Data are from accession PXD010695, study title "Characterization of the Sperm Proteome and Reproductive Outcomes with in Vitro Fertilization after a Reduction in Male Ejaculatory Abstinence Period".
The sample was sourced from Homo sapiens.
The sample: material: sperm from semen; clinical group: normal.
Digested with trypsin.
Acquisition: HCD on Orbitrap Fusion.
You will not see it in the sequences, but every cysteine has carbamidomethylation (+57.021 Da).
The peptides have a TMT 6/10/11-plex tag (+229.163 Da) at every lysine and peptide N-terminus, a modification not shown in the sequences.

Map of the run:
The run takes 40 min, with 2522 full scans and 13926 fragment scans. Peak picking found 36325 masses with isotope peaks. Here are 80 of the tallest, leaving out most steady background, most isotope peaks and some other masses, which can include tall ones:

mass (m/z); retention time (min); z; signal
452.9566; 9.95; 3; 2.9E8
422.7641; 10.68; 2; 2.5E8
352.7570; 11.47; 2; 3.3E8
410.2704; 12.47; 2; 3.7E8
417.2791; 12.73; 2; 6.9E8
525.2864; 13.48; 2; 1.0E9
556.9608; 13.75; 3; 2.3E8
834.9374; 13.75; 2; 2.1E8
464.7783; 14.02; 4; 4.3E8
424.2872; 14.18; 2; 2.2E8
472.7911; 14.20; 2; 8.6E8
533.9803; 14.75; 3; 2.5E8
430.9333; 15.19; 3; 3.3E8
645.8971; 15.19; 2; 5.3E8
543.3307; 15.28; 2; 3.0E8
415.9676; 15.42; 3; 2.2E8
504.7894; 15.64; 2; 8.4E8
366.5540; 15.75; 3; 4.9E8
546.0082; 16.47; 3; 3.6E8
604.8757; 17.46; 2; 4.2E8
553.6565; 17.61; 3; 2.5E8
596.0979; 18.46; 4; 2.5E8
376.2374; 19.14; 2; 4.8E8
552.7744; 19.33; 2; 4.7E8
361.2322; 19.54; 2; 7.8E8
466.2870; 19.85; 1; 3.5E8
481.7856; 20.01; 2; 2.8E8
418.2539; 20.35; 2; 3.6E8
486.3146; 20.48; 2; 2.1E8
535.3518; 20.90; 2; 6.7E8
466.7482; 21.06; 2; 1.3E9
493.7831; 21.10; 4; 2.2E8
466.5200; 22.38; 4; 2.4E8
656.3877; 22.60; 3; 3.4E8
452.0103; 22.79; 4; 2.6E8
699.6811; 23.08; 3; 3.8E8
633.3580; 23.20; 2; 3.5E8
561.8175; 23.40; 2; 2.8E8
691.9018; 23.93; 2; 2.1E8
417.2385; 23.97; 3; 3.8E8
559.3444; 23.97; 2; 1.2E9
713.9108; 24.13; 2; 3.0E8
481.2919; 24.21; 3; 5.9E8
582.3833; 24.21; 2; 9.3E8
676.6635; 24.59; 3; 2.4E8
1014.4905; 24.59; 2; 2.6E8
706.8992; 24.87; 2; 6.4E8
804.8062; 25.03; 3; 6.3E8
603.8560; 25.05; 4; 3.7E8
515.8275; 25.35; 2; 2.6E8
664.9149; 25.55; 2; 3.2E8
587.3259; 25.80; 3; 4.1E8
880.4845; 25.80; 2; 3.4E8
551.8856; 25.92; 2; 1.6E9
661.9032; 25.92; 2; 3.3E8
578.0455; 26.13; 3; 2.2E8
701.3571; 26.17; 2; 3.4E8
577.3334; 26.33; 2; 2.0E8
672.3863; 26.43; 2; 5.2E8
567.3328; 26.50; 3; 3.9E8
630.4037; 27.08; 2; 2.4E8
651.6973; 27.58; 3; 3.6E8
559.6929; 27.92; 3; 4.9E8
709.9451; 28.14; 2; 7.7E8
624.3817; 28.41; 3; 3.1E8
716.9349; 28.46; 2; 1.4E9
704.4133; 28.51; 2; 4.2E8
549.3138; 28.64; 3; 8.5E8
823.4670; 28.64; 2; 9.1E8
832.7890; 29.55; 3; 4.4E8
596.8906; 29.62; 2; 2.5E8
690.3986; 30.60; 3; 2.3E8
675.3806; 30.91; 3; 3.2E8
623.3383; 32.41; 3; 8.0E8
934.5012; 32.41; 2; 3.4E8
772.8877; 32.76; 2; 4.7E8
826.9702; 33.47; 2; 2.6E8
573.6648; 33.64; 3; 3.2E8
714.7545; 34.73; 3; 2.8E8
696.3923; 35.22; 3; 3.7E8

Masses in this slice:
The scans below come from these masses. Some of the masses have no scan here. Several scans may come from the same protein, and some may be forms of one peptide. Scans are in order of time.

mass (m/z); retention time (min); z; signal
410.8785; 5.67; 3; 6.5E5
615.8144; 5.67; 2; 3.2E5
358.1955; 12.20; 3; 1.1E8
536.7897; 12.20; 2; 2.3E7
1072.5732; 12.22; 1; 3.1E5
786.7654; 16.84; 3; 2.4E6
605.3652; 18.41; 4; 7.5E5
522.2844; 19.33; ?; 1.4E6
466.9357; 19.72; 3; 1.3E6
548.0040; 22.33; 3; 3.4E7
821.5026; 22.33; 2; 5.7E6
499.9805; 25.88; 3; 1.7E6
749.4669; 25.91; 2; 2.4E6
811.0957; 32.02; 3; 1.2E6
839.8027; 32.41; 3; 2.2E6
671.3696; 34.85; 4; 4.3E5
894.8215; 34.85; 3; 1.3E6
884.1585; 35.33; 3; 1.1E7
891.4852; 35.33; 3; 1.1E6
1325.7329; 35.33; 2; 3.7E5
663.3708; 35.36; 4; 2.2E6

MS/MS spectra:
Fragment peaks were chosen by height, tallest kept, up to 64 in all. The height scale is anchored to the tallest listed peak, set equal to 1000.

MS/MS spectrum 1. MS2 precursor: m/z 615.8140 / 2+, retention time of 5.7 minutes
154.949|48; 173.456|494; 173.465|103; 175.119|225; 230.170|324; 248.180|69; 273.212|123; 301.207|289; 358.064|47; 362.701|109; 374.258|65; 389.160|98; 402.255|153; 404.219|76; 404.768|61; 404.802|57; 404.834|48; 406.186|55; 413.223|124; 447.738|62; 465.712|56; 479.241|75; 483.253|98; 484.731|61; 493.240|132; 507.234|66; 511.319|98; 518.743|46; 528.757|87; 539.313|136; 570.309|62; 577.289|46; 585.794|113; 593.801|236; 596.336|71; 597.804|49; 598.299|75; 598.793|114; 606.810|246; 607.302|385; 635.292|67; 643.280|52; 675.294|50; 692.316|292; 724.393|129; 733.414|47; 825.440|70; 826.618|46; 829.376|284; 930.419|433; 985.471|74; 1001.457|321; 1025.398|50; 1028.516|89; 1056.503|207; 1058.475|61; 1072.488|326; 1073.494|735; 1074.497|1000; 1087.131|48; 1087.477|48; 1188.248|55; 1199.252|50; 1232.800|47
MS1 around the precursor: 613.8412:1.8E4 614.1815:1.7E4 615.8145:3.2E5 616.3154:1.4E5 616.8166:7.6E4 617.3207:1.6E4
Best hit: ATHGQTCAR (confident)
Identified fragments: y1+ = 175.12, whole tag = 230.17, a1+ = 273.21, b1+ = 301.21, b5++ = 362.70, a2+ = 374.26, y3-NH3+ = 389.16, b2+ = 402.26, b6-H2O++ = 404.22, y3+ = 406.19, b6++ = 413.22, y8++ = 465.71, b7-NH3++ = 484.73, b7++ = 493.24, y4+ = 507.23, a3+ = 511.32, b8++ = 528.76, b3+ = 539.31, b4+ = 596.34, p-H2O++ = 606.81, p-NH3++ = 607.30, y5+ = 635.29, y6+ = 692.32, b5+ = 724.39, b6+ = 825.44, y7+ = 829.38, y8+ = 930.42, b7+ = 985.47, a8+ = 1028.52, b8+ = 1056.50

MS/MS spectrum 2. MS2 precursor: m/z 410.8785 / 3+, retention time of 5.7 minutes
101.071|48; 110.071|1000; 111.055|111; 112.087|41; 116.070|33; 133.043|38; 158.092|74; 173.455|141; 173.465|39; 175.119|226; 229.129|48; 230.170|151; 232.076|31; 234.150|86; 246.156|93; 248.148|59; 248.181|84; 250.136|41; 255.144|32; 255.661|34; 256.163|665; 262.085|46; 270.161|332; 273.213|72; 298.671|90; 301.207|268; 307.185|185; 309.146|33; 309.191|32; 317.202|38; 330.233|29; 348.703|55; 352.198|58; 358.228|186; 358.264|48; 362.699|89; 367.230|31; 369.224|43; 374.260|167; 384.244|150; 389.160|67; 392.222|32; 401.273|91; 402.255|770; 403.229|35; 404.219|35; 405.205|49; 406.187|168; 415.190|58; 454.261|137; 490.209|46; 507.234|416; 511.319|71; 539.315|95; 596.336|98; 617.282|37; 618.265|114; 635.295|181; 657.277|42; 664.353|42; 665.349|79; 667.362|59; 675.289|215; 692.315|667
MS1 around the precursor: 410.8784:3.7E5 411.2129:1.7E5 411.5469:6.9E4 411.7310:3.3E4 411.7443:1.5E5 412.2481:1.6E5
The same neutral mass as scan 1, in a different charge state and at about the same time. Shared peaks include scan 1's b3+, b4+, b5++, y1+, y3+, y4+, y5+ and y6+.
Best hit: ATHGQTCAR (confident)
Identified fragments: Imm-Q = 101.07, Imm-H = 110.07, Imm-R-NH3 = 112.09, Imm-C(cam) = 133.04, y1-NH3+ = 158.09, y1+ = 175.12, y2-NH3+ = 229.13, whole tag = 230.17, int. CA = 232.08, y2+ = 246.16, int. TC = 262.09, b3++ = 270.16, a1+ = 273.21, b4++ = 298.67, b1+ = 301.21, y5-H2O++ = 309.15, b5++ = 362.70, a2+ = 374.26, b2-H2O+ = 384.24, y3-NH3+ = 389.16, b2+ = 402.26, b6-H2O++ = 404.22, p-NH3+++ = 405.21, y3+ = 406.19, y7++ = 415.19, y4-NH3+ = 490.21, y4+ = 507.23, a3+ = 511.32, b3+ = 539.32, b4+ = 596.34, y5-H2O+ = 617.28, y5-NH3+ = 618.27, y5+ = 635.30, y6-NH3+ = 675.29, y6+ = 692.32

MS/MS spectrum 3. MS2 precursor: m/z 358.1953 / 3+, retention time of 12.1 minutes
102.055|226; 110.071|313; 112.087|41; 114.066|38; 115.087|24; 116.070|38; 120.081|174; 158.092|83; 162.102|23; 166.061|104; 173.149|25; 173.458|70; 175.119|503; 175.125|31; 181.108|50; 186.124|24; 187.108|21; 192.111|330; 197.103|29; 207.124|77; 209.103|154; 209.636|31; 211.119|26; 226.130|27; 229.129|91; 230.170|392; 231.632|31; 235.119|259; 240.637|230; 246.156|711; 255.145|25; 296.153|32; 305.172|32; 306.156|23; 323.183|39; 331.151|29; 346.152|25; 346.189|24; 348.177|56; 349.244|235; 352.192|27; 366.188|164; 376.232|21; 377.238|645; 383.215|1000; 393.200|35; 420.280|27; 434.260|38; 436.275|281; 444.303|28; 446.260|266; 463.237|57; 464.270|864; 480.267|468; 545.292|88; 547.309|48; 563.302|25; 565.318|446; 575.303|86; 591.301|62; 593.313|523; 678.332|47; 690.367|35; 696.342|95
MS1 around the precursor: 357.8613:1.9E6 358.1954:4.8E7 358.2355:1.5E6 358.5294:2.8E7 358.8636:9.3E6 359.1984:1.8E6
Best hit: FSEPHAR (confident)
Identified fragments: Imm-E = 102.06, Imm-H = 110.07, Imm-R-NH3 = 112.09, Imm-F = 120.08, y1-NH3+ = 158.09, y1+ = 175.12, int. HA-CO = 181.11, y3++ = 192.11, int. PH-CO = 207.12, int. HA = 209.10, y2-NH3+ = 229.13, whole tag = 230.17, int. PH = 235.12, y4++ = 240.64, y2+ = 246.16, y5-H2O++ = 296.15, int. PHA = 306.16, a1+ = 349.24, p-H2O+++ = 352.19, y3-NH3+ = 366.19, b1+ = 377.24, y3+ = 383.22, a2+ = 436.28, b2-H2O+ = 446.26, y4-NH3+ = 463.24, b2+ = 464.27, y4+ = 480.27, a3+ = 565.32, b3-H2O+ = 575.30, y5-H2O+ = 591.30, b3+ = 593.31, y6-H2O+ = 678.33, b4+ = 690.37, y6+ = 696.34

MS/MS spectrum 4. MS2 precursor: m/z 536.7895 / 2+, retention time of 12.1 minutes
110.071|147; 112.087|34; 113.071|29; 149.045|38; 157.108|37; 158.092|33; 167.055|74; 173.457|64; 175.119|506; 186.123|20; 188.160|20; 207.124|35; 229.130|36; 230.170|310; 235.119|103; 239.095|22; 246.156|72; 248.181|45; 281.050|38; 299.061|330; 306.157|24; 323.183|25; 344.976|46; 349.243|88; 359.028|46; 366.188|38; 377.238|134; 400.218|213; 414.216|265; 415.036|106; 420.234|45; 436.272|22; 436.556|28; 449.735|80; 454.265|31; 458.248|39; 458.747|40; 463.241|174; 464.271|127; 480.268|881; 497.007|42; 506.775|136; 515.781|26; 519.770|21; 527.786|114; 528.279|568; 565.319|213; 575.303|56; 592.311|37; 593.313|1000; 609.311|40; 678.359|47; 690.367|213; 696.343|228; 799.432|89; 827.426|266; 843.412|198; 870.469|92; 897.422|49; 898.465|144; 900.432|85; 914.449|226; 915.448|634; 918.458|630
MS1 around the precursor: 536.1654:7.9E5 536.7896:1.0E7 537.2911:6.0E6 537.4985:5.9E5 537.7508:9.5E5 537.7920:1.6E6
Same neutral mass as scan 3, in a different charge state and at about the same time. Recurring here: scan 3's b1+, b2+, b3+, b4+, y1+, y2+, y4+ and y6+.
Best hit: FSEPHAR (confident)
Identified fragments: Imm-H = 110.07, Imm-R-NH3 = 112.09, y1-H2O+ = 157.11, y1-NH3+ = 158.09, y1+ = 175.12, int. PH-CO = 207.12, y2-NH3+ = 229.13, whole tag = 230.17, int. PH = 235.12, y2+ = 246.16, int. PHA = 306.16, a1+ = 349.24, y3-NH3+ = 366.19, b1+ = 377.24, b5++ = 414.22, a2+ = 436.27, b6++ = 449.74, y4-NH3+ = 463.24, b2+ = 464.27, y4+ = 480.27, p-H2O++ = 527.79, p-NH3++ = 528.28, a3+ = 565.32, b3-H2O+ = 575.30, b3+ = 593.31, y5+ = 609.31, b4+ = 690.37, y6+ = 696.34, a5+ = 799.43, b5+ = 827.43, a6+ = 870.47, b6+ = 898.47

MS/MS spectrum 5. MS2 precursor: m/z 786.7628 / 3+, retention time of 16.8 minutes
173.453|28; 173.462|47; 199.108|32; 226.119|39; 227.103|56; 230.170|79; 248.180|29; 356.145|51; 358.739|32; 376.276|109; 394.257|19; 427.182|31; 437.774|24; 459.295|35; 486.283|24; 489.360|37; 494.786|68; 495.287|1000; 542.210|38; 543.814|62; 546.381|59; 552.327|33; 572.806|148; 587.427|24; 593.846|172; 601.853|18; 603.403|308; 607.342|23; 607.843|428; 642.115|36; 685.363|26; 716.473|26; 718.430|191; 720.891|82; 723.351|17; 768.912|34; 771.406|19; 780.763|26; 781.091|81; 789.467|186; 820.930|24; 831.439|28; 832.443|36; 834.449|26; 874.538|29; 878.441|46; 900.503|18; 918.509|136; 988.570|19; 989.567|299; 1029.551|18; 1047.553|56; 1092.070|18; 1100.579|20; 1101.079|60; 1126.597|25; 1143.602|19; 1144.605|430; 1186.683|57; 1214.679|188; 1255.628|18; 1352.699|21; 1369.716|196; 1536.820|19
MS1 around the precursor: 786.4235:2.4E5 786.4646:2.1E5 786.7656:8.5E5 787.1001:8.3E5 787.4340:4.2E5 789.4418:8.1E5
Best hit: KEASDPQPEEADGGLK (confident)
Identified fragments: int. PE-CO = 199.11, int. PQ = 226.12, int. PE = 227.10, whole tag = 230.17, int. PEE = 356.15, b2++ = 358.74, y1+ = 376.28, b3++ = 394.26, int. PEEA = 427.18, b4++ = 437.77, b5-H2O++ = 486.28, y2+ = 489.36, b5++ = 495.29, int. PEEAD = 542.21, b6++ = 543.81, y3+ = 546.38, y9++ = 572.81, b1+ = 587.43, y4+ = 603.40, b7++ = 607.84, y11++ = 685.36, b2+ = 716.47, y5+ = 718.43, b9++ = 720.89, p-H2O+++ = 780.76, p-NH3+++ = 781.09, y6+ = 789.47, b11++ = 820.93, b4+ = 874.54, b12++ = 878.44, y7-H2O+ = 900.50, y7+ = 918.51, b5+ = 989.57, y8-H2O+ = 1029.55, y8+ = 1047.55, y9-H2O+ = 1126.60, y9+ = 1144.61, a7+ = 1186.68, b7+ = 1214.68, y10-NH3+ = 1255.63, y11-NH3+ = 1352.70, y11+ = 1369.72

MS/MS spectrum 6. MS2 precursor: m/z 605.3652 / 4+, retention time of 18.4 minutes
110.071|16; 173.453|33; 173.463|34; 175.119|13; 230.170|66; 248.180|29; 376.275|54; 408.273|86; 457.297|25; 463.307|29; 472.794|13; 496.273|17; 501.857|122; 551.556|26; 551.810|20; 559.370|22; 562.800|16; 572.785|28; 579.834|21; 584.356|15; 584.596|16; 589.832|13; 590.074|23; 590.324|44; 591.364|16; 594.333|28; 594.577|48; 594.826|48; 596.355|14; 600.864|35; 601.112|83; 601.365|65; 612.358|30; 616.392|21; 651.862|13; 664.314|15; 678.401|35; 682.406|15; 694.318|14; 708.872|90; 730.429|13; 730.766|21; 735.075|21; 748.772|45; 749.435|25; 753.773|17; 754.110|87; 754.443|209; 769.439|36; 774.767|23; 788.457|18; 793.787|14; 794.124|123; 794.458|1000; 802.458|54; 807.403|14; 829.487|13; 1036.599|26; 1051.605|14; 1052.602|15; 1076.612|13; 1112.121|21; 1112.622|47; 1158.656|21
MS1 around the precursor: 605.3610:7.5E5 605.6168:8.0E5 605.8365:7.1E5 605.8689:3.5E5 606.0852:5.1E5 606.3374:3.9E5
Best hit: KIDENENN[+0.9840]GVLKK (fairly confident)
Identified fragments: whole tag = 230.17, y1+ = 376.28, b3++ = 408.27, b4++ = 472.79, y5++ = 501.86, y6++ = 559.37, b6++ = 594.33, p-H2O++++ = 600.86, p-NH3++++ = 601.11, p-NH3++++ 13C = 601.37, y7++ = 616.39, b8++ = 708.87, y10++ = 802.46

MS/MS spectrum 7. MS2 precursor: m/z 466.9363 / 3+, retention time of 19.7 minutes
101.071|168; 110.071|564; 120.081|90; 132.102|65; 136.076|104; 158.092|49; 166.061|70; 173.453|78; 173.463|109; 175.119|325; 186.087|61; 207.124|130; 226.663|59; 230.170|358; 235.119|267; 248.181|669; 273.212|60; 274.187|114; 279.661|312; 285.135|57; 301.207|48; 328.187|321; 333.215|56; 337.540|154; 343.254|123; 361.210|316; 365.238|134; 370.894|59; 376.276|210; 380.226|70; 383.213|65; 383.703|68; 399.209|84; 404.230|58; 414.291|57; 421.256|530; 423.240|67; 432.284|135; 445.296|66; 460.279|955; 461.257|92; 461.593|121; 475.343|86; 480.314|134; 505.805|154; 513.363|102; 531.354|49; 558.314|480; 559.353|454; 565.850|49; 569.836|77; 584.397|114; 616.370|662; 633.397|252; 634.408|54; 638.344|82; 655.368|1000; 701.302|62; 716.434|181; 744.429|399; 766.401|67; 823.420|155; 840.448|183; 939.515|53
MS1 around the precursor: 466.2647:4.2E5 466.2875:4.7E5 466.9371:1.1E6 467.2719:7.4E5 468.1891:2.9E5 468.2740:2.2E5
Best hit: MVVGQPHFVR (confident)
Identified fragments: Imm-Q = 101.07, Imm-H = 110.07, Imm-F = 120.08, y1-NH3+ = 158.09, y1+ = 175.12, int. GQ = 186.09, int. PH-CO = 207.12, whole tag = 230.17, int. PH = 235.12, y2+ = 274.19, y4++ = 279.66, int. HF = 285.14, y5++ = 328.19, a1+ = 333.22, b1+ = 361.21, y6-NH3++ = 383.70, y3-NH3+ = 404.23, y3+ = 421.26, a2+ = 432.28, b2+ = 460.28, p-NH3+++ = 461.26, p-NH3+++ 13C = 461.59, a3+ = 531.35, y4+ = 558.31, b3+ = 559.35, b4+ = 616.37, y5-NH3+ = 638.34, y5+ = 655.37, a5+ = 716.43, b5+ = 744.43, y6-NH3+ = 766.40, y7-NH3+ = 823.42, y7+ = 840.45, y8+ = 939.52

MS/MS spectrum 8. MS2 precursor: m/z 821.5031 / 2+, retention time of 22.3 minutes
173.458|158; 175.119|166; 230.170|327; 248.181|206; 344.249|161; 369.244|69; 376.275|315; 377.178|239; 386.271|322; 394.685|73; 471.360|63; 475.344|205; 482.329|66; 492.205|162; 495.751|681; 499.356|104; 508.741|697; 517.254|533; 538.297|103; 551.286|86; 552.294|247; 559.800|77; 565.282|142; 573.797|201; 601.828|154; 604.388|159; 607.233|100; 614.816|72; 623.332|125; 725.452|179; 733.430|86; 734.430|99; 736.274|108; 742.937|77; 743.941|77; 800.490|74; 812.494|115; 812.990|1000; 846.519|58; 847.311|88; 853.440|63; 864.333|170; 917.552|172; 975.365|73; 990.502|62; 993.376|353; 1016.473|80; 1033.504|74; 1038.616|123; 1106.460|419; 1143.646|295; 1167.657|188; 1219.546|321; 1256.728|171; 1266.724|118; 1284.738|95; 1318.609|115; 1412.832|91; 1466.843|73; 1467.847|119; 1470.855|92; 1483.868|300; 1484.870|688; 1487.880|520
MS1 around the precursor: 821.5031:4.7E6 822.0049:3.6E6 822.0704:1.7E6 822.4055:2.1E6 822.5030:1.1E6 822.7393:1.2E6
Best hit: RLPEAIEEVK (confident)
Identified fragments: whole tag = 230.17, y1+ = 376.28, b1+ = 386.27, a2+ = 471.36, y2+ = 475.34, b2-NH3+ = 482.33, b2+ = 499.36, y3+ = 604.39, b4+ = 725.45, y4+ = 733.43, p-H2O++ = 812.49, p-NH3++ = 812.99, y5+ = 846.52, y6+ = 917.55, b7+ = 1038.62, y8+ = 1143.65, b8+ = 1167.66, y9+ = 1256.73, b9+ = 1266.72

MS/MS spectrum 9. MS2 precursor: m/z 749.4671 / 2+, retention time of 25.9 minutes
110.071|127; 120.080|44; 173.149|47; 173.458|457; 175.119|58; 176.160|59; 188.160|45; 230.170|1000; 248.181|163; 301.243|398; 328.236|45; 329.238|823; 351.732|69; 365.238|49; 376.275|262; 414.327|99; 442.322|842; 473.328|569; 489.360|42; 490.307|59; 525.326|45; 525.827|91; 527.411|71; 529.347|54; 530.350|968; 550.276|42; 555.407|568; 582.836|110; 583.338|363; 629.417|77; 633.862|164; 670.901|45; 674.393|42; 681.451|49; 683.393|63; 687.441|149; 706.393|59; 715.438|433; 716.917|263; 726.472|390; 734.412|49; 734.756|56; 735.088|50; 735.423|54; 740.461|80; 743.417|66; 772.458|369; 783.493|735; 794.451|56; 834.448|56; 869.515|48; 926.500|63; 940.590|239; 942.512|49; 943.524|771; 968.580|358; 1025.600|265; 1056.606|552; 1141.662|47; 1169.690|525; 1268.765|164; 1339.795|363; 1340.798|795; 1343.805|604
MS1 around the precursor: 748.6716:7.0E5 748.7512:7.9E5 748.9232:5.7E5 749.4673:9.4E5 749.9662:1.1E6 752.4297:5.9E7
Best hit: VLLCGPVGPK (confident)
Identified fragments: whole tag = 230.17, a1+ = 301.24, b1+ = 329.24, y1+ = 376.28, a2+ = 414.33, b2+ = 442.32, y2+ = 473.33, a3+ = 527.41, y3+ = 530.35, b3+ = 555.41, y4+ = 629.42, a4+ = 687.44, b4+ = 715.44, y5+ = 726.47, p-H2O++ = 740.46, b5+ = 772.46, y6+ = 783.49, b6+ = 869.52, y7-NH3+ = 926.50, a7+ = 940.59, y7+ = 943.52, b7+ = 968.58, b8+ = 1025.60, y8+ = 1056.61, y9+ = 1169.69

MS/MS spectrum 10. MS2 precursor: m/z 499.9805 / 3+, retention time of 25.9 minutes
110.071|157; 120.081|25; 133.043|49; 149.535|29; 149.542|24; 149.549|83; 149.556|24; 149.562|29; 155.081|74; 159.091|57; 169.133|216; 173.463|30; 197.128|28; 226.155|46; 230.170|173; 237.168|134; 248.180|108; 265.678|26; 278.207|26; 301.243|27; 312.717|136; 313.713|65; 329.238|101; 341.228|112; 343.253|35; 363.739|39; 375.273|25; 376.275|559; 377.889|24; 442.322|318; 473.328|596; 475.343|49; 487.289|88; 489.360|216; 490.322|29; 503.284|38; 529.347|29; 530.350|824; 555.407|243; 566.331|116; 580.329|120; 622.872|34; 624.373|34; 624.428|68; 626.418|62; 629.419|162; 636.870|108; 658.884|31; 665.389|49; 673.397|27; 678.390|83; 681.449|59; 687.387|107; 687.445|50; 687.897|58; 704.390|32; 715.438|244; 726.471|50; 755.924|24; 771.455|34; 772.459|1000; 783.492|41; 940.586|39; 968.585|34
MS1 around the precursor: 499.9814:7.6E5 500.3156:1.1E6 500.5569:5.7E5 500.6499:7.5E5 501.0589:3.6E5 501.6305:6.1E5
The same neutral mass as scan 9, in a different charge state and at about the same time. The peaks in common include scan 9's b5+, b7+, y1+, y2+, y3+, y4+, y5+ and y6+.
Best hit: VLLCGPVGPK (confident)
Identified fragments: Imm-C(cam) = 133.04, int. GP = 155.08, int. PV-CO = 169.13, int. PV = 197.13, whole tag = 230.17, y2++ = 237.17, y3++ = 265.68, a1+ = 301.24, b1+ = 329.24, y5++ = 363.74, y1+ = 376.28, b2+ = 442.32, y2+ = 473.33, y3+ = 530.35, b3+ = 555.41, y4+ = 629.42, a4+ = 687.45, b4+ = 715.44, y5+ = 726.47, b5+ = 772.46, y6+ = 783.49, a7+ = 940.59, b7+ = 968.59

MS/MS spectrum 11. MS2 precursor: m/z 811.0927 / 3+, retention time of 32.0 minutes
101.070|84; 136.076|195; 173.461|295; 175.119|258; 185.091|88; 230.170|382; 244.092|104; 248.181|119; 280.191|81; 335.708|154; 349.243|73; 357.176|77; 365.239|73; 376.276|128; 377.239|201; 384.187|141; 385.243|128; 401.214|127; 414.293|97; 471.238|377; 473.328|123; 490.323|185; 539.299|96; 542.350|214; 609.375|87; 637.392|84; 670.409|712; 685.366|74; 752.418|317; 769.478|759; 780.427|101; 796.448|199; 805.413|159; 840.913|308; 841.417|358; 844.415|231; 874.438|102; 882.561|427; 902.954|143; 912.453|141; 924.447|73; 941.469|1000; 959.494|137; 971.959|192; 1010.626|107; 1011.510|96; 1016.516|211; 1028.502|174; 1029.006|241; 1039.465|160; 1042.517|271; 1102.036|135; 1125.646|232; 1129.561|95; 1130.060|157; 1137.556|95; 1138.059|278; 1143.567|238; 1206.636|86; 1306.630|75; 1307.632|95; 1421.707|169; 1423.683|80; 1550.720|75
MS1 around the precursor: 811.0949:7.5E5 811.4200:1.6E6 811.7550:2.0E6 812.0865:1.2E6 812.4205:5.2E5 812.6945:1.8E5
Best hit: ALQQVIQDYTTPPNEELSR (confident)
Identified fragments: Imm-Q = 101.07, Imm-Y = 136.08, y1+ = 175.12, whole tag = 230.17, int. QD = 244.09, int. IQD = 357.18, b2+ = 414.29, y8++ = 471.24, b3+ = 542.35, b4+ = 670.41, b5+ = 769.48, p-NH3+++ = 805.41, y7+ = 844.42, b6+ = 882.56, y8-NH3+ = 924.45, y8+ = 941.47, b7+ = 1010.63, y9+ = 1042.52, b8+ = 1125.65, y10+ = 1143.57, y11+ = 1306.63, y11+ 13C = 1307.63

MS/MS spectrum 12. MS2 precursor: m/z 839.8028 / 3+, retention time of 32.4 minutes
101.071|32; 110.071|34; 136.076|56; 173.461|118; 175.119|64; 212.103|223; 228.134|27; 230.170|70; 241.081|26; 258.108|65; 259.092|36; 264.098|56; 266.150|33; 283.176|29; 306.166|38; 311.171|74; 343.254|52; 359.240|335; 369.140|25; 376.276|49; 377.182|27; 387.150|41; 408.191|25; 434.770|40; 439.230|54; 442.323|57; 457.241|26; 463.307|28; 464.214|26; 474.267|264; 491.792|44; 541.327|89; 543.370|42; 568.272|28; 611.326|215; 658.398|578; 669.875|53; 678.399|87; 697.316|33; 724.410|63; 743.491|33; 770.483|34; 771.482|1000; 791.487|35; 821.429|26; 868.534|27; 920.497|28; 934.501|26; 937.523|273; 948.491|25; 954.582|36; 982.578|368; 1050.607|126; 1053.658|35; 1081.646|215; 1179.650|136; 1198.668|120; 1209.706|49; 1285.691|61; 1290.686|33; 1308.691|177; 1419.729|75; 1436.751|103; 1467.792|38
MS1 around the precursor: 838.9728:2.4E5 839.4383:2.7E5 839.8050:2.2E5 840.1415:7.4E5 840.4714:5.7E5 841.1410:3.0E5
Best hit: LVTDLPNVQEEIVNIHN[+0.9840]ALR (confident)
Identified fragments: Imm-Q = 101.07, Imm-H = 110.07, y1+ = 175.12, int. PN = 212.10, int. VQ = 228.13, whole tag = 230.17, int. EE-H2O = 241.08, int. QE = 258.11, int. EE = 259.09, y5++ = 306.17, int. PNV = 311.17, b1+ = 343.25, y3+ = 359.24, int. QEE-H2O = 369.14, int. QEE = 387.15, int. PNVQ = 439.23, b2+ = 442.32, y4-NH3+ = 457.24, y4+ = 474.27, b3+ = 543.37, int. PNVQE = 568.27, y5+ = 611.33, b4+ = 658.40, int. PNVQEE = 697.32, y6+ = 724.41, a5+ = 743.49, b5+ = 771.48, y7-NH3+ = 821.43, b6+ = 868.53, y8-NH3+ = 920.50, y8+ = 937.52, a7+ = 954.58, b7+ = 982.58, y9+ = 1050.61, b8+ = 1081.65, y10+ = 1179.65, b9+ = 1209.71, y11-H2O+ = 1290.69, y11+ = 1308.69, y12-NH3+ = 1419.73, y12+ = 1436.75, b11+ = 1467.79

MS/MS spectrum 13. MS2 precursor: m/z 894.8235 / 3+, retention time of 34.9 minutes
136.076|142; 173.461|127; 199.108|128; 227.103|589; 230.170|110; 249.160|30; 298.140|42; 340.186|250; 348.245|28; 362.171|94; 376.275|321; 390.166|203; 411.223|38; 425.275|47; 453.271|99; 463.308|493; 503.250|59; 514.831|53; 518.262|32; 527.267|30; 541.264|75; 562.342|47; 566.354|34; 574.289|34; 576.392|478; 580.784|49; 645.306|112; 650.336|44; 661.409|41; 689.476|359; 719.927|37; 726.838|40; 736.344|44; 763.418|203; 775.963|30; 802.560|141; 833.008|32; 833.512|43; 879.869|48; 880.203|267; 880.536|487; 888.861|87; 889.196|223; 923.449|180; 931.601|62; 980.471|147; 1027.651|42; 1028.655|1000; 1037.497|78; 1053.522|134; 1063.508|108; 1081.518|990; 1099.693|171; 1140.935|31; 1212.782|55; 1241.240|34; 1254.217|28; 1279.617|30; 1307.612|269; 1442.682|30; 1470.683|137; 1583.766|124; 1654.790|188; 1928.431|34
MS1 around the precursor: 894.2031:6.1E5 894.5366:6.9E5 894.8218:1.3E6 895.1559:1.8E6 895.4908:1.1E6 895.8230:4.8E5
Best hit: TW[+31.9898]TLCGTPEYLAPEIILSK (fairly confident)
Identified fragments: Imm-Y = 136.08, int. TP = 199.11, int. PE = 227.10, whole tag = 230.17, int. APE = 298.14, int. PEI = 340.19, y1+ = 376.28, int. PEY = 390.17, int. LAPE = 411.22, int. PEII = 453.27, y2+ = 463.31, int. PEYL = 503.25, y7++ = 514.83, int. PEIIL = 566.35, int. PEYLA = 574.29, y3+ = 576.39, b3+ = 650.34, y4+ = 689.48, b4+ = 763.42, y5+ = 802.56, b5+ = 923.45, y6+ = 931.60, b6+ = 980.47, y7+ = 1028.66, a7+ = 1053.52, b7-H2O+ = 1063.51, b7+ = 1081.52, y8+ = 1099.69, y9+ = 1212.78, a9+ = 1279.62, b9+ = 1307.61, a10+ = 1442.68, b10+ = 1470.68, b11+ = 1583.77, b12+ = 1654.79

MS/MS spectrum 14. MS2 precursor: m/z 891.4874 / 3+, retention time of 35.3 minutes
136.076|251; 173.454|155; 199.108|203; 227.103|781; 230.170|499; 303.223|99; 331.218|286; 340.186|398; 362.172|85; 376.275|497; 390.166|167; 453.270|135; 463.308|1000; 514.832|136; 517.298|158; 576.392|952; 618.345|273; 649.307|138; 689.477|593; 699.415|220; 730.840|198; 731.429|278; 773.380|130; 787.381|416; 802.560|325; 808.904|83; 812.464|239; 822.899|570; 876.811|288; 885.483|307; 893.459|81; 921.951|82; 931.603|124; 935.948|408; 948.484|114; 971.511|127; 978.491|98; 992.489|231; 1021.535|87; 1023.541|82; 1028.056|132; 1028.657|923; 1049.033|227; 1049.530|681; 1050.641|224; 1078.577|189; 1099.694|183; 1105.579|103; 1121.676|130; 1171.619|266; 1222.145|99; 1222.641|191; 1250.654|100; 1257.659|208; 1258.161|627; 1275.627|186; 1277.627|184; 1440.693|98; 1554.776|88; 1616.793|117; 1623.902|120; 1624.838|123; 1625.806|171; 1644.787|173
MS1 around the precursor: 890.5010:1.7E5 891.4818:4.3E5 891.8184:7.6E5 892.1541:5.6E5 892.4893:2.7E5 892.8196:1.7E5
Best hit: no peptide assigned

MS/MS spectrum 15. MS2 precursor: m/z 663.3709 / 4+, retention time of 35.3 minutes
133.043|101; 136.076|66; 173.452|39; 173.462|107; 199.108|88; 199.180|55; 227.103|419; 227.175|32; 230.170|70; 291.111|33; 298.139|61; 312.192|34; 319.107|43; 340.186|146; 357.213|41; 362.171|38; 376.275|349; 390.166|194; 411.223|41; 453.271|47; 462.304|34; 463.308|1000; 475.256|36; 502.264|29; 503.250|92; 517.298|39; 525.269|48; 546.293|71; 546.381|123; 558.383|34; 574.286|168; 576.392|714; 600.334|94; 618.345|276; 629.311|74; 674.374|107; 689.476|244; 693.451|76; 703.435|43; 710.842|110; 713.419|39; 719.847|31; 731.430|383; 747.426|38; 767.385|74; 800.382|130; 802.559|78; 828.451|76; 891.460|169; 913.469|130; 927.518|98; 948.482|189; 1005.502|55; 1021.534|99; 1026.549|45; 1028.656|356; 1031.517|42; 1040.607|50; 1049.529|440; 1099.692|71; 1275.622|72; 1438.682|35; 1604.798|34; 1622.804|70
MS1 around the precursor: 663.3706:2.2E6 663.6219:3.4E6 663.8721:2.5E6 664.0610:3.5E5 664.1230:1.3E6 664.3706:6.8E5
Against scan 13, this peptide measures about 31.99 Da lighter. Shared peaks include scan 13's y1+, y2+, y3+, y4+, y5+, y7+ and y8+. Moved by the same mass: that scan's b3+ to 618.35, b4+ to 731.43, b5+ to 891.46, b6+ to 948.48, b7+ to 1049.53.
Best hit: TWTLCGTPEYLAPEIILSK (confident)
Identified fragments: Imm-C(cam) = 133.04, Imm-Y = 136.08, int. TP = 199.11, int. II-CO = 199.18, int. PE = 227.10, int. II = 227.18, whole tag = 230.17, int. APE = 298.14, int. CGT = 319.11, int. PEI = 340.19, y1+ = 376.28, int. PEY = 390.17, int. LAPE = 411.22, int. PEII = 453.27, y2+ = 463.31, int. PEYL = 503.25, b2+ = 517.30, y3-H2O+ = 558.38, int. PEYLA = 574.29, y3+ = 576.39, b3-H2O+ = 600.33, b3+ = 618.35, y4+ = 689.48, a4+ = 703.44, b4-H2O+ = 713.42, b4+ = 731.43, y5+ = 802.56, b5+ = 891.46, b6+ = 948.48, a7+ = 1021.53, y7+ = 1028.66, b7-H2O+ = 1031.52, b7+ = 1049.53, y8+ = 1099.69, b9+ = 1275.62, b10+ = 1438.68, b12-H2O+ = 1604.80, b12+ = 1622.80

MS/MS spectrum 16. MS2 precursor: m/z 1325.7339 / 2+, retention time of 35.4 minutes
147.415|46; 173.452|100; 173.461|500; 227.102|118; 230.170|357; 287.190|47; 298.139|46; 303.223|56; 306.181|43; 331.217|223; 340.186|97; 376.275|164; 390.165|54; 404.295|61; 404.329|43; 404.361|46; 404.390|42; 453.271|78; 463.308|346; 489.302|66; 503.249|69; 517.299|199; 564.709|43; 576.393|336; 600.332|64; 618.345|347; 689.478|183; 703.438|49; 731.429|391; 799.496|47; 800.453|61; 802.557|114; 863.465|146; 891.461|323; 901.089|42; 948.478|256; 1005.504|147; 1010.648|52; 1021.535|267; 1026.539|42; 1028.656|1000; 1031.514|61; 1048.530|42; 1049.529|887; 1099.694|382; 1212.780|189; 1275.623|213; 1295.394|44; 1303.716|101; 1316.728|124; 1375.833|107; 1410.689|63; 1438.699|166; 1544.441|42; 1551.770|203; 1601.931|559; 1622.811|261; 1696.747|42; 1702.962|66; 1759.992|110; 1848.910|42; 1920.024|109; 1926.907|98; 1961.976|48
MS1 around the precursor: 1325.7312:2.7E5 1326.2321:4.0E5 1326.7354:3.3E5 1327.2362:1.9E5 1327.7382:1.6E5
The same neutral mass as scan 15, in a different charge state and at about the same time. The peaks in common include scan 15's b12+, y1+, y2+, y3+, y4+, y5+, y7+ and y8+.
Best hit: TWTLCGTPEYLAPEIILSK (confident)
Identified fragments: int. PE = 227.10, whole tag = 230.17, int. APE = 298.14, a1+ = 303.22, b1+ = 331.22, int. PEI = 340.19, y1+ = 376.28, int. PEY = 390.17, int. PEII = 453.27, y2+ = 463.31, a2+ = 489.30, int. PEYL = 503.25, b2+ = 517.30, y3+ = 576.39, b3-H2O+ = 600.33, b3+ = 618.35, y4+ = 689.48, a4+ = 703.44, b4+ = 731.43, y5+ = 802.56, a5+ = 863.47, b5+ = 891.46, b6+ = 948.48, y7-H2O+ = 1010.65, a7+ = 1021.54, y7+ = 1028.66, b7-H2O+ = 1031.51, b7+ = 1049.53, y8+ = 1099.69, y9+ = 1212.78, b9+ = 1275.62, p-H2O++ = 1316.73, y10+ = 1375.83, a10+ = 1410.69, b10+ = 1438.70, b11+ = 1551.77, y12+ = 1601.93, b12+ = 1622.81, y13+ = 1702.96, y14+ = 1759.99, b14+ = 1848.91, y15+ = 1920.02, b15+ = 1961.98

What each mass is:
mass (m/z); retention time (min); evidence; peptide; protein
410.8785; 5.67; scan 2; ATHGQTCAR; VDAC2
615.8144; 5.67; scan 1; ATHGQTCAR; VDAC2
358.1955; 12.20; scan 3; FSEPHAR; PRKACA (or a close relative)
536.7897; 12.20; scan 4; FSEPHAR; PRKACA (or a close relative)
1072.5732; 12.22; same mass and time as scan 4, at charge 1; FSEPHAR; PRKACA (or a close relative)
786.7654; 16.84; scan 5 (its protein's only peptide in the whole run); KEASDPQPEEADGGLK; CAPZA1 (rests on one peptide)
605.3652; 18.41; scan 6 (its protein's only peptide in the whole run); KIDENENN[+0.9840]GVLKK; DCAF8 (rests on one peptide)
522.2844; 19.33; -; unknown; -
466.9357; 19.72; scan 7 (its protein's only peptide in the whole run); MVVGQPHFVR; MYO3B (or a close relative) (rests on one peptide)
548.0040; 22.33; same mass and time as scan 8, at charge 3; RLPEAIEEVK; GRHPR
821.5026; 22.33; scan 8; RLPEAIEEVK; GRHPR
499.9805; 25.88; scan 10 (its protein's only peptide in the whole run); VLLCGPVGPK; ADPGK (rests on one peptide)
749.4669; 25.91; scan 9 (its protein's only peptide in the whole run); VLLCGPVGPK; ADPGK (rests on one peptide)
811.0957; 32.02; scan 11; ALQQVIQDYTTPPNEELSR; EIF2B4
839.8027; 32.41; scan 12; LVTDLPNVQEEIVNIHN[+0.9840]ALR; CRISP1
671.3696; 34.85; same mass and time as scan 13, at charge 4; TW[+31.9898]TLCGTPEYLAPEIILSK; PRKACA (or a close relative)
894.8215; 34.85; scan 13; TW[+31.9898]TLCGTPEYLAPEIILSK; PRKACA (or a close relative)
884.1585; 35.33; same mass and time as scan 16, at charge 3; TWTLCGTPEYLAPEIILSK; PRKACA (or a close relative)
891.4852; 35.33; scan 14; unknown; -
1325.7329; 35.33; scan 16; TWTLCGTPEYLAPEIILSK; PRKACA (or a close relative)
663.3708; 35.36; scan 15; TWTLCGTPEYLAPEIILSK; PRKACA (or a close relative)

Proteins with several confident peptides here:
- Scans 3, 4, 13, 15 and 16: 2 peptides of cAMP-dependent protein kinase catalytic subunit alpha (PRKACA, P17612). These scans cover residues 139-145 and 196-214 of its 351 residues. Each could also come from a close relative.